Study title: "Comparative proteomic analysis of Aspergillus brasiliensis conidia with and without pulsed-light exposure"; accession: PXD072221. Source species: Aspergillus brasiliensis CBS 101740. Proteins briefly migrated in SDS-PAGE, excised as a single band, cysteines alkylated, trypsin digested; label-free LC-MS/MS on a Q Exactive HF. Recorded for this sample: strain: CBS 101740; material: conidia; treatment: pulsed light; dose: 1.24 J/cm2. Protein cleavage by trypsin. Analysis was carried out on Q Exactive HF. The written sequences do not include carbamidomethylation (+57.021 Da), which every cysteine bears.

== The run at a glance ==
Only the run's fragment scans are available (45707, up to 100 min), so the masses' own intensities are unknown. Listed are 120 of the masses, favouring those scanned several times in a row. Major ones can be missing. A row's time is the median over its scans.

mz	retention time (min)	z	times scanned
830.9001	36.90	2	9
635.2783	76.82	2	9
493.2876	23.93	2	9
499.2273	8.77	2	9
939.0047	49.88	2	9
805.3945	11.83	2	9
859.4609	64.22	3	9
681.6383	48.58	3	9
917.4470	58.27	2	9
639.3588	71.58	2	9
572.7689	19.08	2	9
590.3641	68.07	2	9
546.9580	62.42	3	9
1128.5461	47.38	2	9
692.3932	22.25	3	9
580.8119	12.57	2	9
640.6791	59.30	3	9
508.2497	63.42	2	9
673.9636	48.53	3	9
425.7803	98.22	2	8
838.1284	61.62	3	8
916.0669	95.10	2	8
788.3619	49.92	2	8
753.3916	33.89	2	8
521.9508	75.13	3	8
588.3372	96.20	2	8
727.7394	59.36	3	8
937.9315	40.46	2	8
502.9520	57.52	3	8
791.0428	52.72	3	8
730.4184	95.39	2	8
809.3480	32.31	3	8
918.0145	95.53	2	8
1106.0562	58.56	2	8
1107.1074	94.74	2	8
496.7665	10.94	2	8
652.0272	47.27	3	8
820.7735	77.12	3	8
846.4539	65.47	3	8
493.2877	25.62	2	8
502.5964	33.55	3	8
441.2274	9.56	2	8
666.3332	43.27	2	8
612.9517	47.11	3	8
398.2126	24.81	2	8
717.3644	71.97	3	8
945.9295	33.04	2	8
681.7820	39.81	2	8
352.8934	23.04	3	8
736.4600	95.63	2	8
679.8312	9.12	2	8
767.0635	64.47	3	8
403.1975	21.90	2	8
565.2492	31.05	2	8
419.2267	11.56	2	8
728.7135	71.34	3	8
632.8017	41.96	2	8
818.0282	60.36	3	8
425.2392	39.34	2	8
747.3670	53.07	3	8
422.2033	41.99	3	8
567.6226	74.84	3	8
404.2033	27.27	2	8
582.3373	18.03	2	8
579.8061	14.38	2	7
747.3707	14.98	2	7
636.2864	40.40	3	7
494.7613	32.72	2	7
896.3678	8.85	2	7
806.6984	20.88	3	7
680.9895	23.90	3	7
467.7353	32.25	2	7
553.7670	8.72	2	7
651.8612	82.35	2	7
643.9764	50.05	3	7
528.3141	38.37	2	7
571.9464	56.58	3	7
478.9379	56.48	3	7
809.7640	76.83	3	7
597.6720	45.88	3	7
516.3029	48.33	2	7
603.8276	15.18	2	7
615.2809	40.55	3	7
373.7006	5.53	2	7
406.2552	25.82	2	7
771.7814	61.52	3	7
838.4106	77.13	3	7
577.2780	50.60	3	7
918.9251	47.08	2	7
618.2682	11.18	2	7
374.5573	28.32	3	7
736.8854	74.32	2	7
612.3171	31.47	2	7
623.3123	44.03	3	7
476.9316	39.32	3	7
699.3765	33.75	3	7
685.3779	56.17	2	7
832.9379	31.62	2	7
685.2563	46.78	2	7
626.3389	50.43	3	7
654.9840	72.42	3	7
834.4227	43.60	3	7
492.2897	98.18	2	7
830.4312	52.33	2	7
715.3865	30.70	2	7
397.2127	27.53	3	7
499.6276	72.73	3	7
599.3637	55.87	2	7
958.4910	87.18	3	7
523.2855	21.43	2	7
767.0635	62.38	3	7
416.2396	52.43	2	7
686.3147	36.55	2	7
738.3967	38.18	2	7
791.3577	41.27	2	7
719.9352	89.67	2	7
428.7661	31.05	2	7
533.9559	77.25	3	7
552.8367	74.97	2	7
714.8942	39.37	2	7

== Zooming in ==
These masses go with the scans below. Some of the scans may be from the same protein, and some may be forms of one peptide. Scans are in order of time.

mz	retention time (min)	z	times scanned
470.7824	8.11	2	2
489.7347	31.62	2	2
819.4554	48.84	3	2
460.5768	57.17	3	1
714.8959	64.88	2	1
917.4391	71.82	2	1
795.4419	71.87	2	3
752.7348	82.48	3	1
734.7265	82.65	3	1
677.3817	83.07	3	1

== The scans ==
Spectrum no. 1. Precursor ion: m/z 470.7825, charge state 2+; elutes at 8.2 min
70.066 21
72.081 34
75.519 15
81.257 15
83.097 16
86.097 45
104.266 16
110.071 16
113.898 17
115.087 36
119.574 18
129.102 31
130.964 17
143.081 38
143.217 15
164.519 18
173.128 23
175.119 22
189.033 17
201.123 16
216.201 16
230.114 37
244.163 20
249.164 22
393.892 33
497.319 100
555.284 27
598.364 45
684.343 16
Candidate: AASLTPPKR
Match confidence: 99%
Source protein: HMG box domain-containing protein (ASPBRDRAFT_29120, A0A1L9UQQ8)
Explained peaks: 175.12 is y1, 497.32 is y4, 249.16 is y4++, 598.36 is y5, 143.08 is b2, 230.11 is b3, 115.09 is a2, 173.13 is int SL-CO, 201.12 is int SL, 70.07 is P immonium, 86.10 is L/I immonium

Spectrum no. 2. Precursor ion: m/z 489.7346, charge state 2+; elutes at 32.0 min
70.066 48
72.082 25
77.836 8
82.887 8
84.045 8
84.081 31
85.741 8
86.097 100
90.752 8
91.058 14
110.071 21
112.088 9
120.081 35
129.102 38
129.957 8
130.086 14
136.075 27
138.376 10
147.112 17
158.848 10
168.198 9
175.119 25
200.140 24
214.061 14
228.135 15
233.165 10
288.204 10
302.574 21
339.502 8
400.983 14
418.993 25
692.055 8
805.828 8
Candidate: no reliable match

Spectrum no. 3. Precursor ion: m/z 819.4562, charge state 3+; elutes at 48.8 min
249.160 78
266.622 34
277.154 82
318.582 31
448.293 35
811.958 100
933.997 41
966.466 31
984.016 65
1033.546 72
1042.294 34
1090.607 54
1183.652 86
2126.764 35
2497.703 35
Candidate: no reliable match

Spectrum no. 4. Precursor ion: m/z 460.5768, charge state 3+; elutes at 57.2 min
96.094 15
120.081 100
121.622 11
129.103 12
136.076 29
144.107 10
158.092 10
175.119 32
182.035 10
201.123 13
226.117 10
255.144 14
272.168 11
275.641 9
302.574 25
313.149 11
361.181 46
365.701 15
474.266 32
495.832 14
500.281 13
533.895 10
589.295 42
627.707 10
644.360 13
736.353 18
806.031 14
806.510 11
Candidate: SDKLSLFDLGER
Match confidence: 90%
Source protein: Dolichyl-diphosphooligosaccharide--protein glycosyltransferase subunit WBP1 (ASPBRDRAFT_54336, A0A1L9ULH1)
Explained peaks: 175.12 is y1, 361.18 is y3, 474.27 is y4, 589.30 is y5, 736.35 is y6, 644.36 is b6, 158.09 is y1-NH3, 313.15 is b3-H2O, 201.12 is int LS, 120.08 is F immonium

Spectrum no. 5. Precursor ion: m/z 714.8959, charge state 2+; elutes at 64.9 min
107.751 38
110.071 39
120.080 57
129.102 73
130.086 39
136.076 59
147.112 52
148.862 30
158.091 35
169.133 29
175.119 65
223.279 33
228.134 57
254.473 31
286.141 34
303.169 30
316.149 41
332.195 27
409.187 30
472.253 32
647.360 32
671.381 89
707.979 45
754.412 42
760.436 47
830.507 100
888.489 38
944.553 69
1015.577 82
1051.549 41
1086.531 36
Candidate: ADVQANPVFQLVK
Match confidence: 90%
Source protein: Citrate synthase (ASPBRDRAFT_46350, A0A1L9UBK7)
Explained peaks: 147.11 is y1, 830.51 is y7, 944.55 is y8, 1015.58 is y9, 286.14 is b3, 129.10 is y1-H2O, 130.09 is y1-NH3, 472.25 is int PVFQ, 120.08 is F immonium

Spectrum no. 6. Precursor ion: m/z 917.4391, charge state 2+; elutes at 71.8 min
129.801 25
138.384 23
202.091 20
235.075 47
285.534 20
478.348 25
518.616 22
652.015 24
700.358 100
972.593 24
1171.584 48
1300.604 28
Candidate: SM[Oxidation]LWEGSVLDPEEGIR
Match confidence: 60%
Source protein: Citrate synthase (ASPBRDRAFT_46350, A0A1L9UBK7), if the peptide is right
Explained peaks: 700.36 is y6, 1171.58 is y11, 235.08 is b2

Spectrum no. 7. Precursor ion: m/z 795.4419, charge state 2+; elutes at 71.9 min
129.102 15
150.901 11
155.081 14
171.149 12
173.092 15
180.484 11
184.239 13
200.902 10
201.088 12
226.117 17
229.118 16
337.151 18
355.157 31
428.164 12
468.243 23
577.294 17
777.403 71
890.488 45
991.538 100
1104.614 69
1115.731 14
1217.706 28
Candidate: EAATLLTLSITTEAR
Match confidence: 99%
Source protein: Stress response protein Rds1 (ASPBRDRAFT_237071, A0A1L9V084)
Explained peaks: 577.29 is y5, 777.40 is y7, 890.49 is y8, 991.54 is y9, 1104.61 is y10, 1217.71 is y11, 201.09 is b2, 355.16 is b4-H2O, 468.24 is b5-H2O, 173.09 is a2

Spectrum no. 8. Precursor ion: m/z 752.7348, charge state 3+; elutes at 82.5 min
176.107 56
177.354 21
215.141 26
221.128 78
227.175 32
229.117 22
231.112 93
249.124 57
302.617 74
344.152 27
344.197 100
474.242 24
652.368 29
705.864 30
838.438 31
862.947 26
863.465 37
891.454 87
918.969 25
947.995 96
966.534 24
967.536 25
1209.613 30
Candidate: FTLLGSVESLQDKWFSATVK
Match confidence: 90%
Source protein: Dolichyl-diphosphooligosaccharide--protein glycosyltransferase subunit WBP1 (ASPBRDRAFT_54336, A0A1L9ULH1)
Explained peaks: 652.37 is y6, 838.44 is y7, 966.53 is y8, 1209.61 is y10, 862.95 is y15++, 891.45 is y16++, 948.00 is y17++, 249.12 is b2, 231.11 is b2-H2O, 344.20 is b3-H2O, 221.13 is a2, 227.18 is int LL, 229.12 is int VE, 967.54 is y8 M+1

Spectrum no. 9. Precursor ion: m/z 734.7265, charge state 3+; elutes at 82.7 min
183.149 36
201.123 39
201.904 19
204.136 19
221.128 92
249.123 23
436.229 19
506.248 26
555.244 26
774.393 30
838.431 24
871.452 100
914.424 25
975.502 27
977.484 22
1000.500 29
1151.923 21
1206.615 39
Candidate: unidentified

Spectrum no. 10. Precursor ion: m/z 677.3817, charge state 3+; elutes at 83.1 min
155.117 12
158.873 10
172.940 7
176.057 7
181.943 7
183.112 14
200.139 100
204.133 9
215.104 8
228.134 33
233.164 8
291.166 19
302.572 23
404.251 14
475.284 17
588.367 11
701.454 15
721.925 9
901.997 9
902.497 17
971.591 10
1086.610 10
Candidate: NIVDFLNKDGNVLLALSGK
Match confidence: 99%
Source protein: Dolichyl-diphosphooligosaccharide--protein glycosyltransferase subunit WBP1 (ASPBRDRAFT_54336, A0A1L9ULH1)
Explained peaks: 204.13 is y2, 291.17 is y3, 404.25 is y4, 475.28 is y5, 588.37 is y6, 701.45 is y7, 971.59 is y10, 1086.61 is y11, 902.00 is y17++, 228.13 is b2, 200.14 is a2, 215.10 is int VD, 902.50 is y17++ M+1

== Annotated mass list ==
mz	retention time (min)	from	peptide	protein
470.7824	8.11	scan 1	AASLTPPKR	HMG box domain-containing protein (A0A1L9UQQ8)
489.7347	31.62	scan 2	no label	-
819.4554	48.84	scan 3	no label	-
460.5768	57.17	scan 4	SDKLSLFDLGER	Dolichyl-diphosphooligosaccharide--protein glycosyltransferase subunit WBP1 (A0A1L9ULH1)
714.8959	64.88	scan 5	ADVQANPVFQLVK	Citrate synthase (A0A1L9UBK7)
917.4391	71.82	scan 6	SM[Oxidation]LWEGSVLDPEEGIR (uncertain)	Citrate synthase (A0A1L9UBK7), if the peptide is right
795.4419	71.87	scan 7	EAATLLTLSITTEAR	Stress response protein Rds1 (A0A1L9V084)
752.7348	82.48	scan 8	FTLLGSVESLQDKWFSATVK	Dolichyl-diphosphooligosaccharide--protein glycosyltransferase subunit WBP1 (A0A1L9ULH1)
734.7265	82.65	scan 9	no label	-
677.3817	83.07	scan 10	NIVDFLNKDGNVLLALSGK	Dolichyl-diphosphooligosaccharide--protein glycosyltransferase subunit WBP1 (A0A1L9ULH1)

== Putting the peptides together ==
- Scans 4, 8 and 10: 3 peptides of Dolichyl-diphosphooligosaccharide--protein glycosyltransferase subunit WBP1 (ASPBRDRAFT_54336, A0A1L9ULH1). These scans cover residues 60-71, 94-112 and 240-259 of its 458 residues.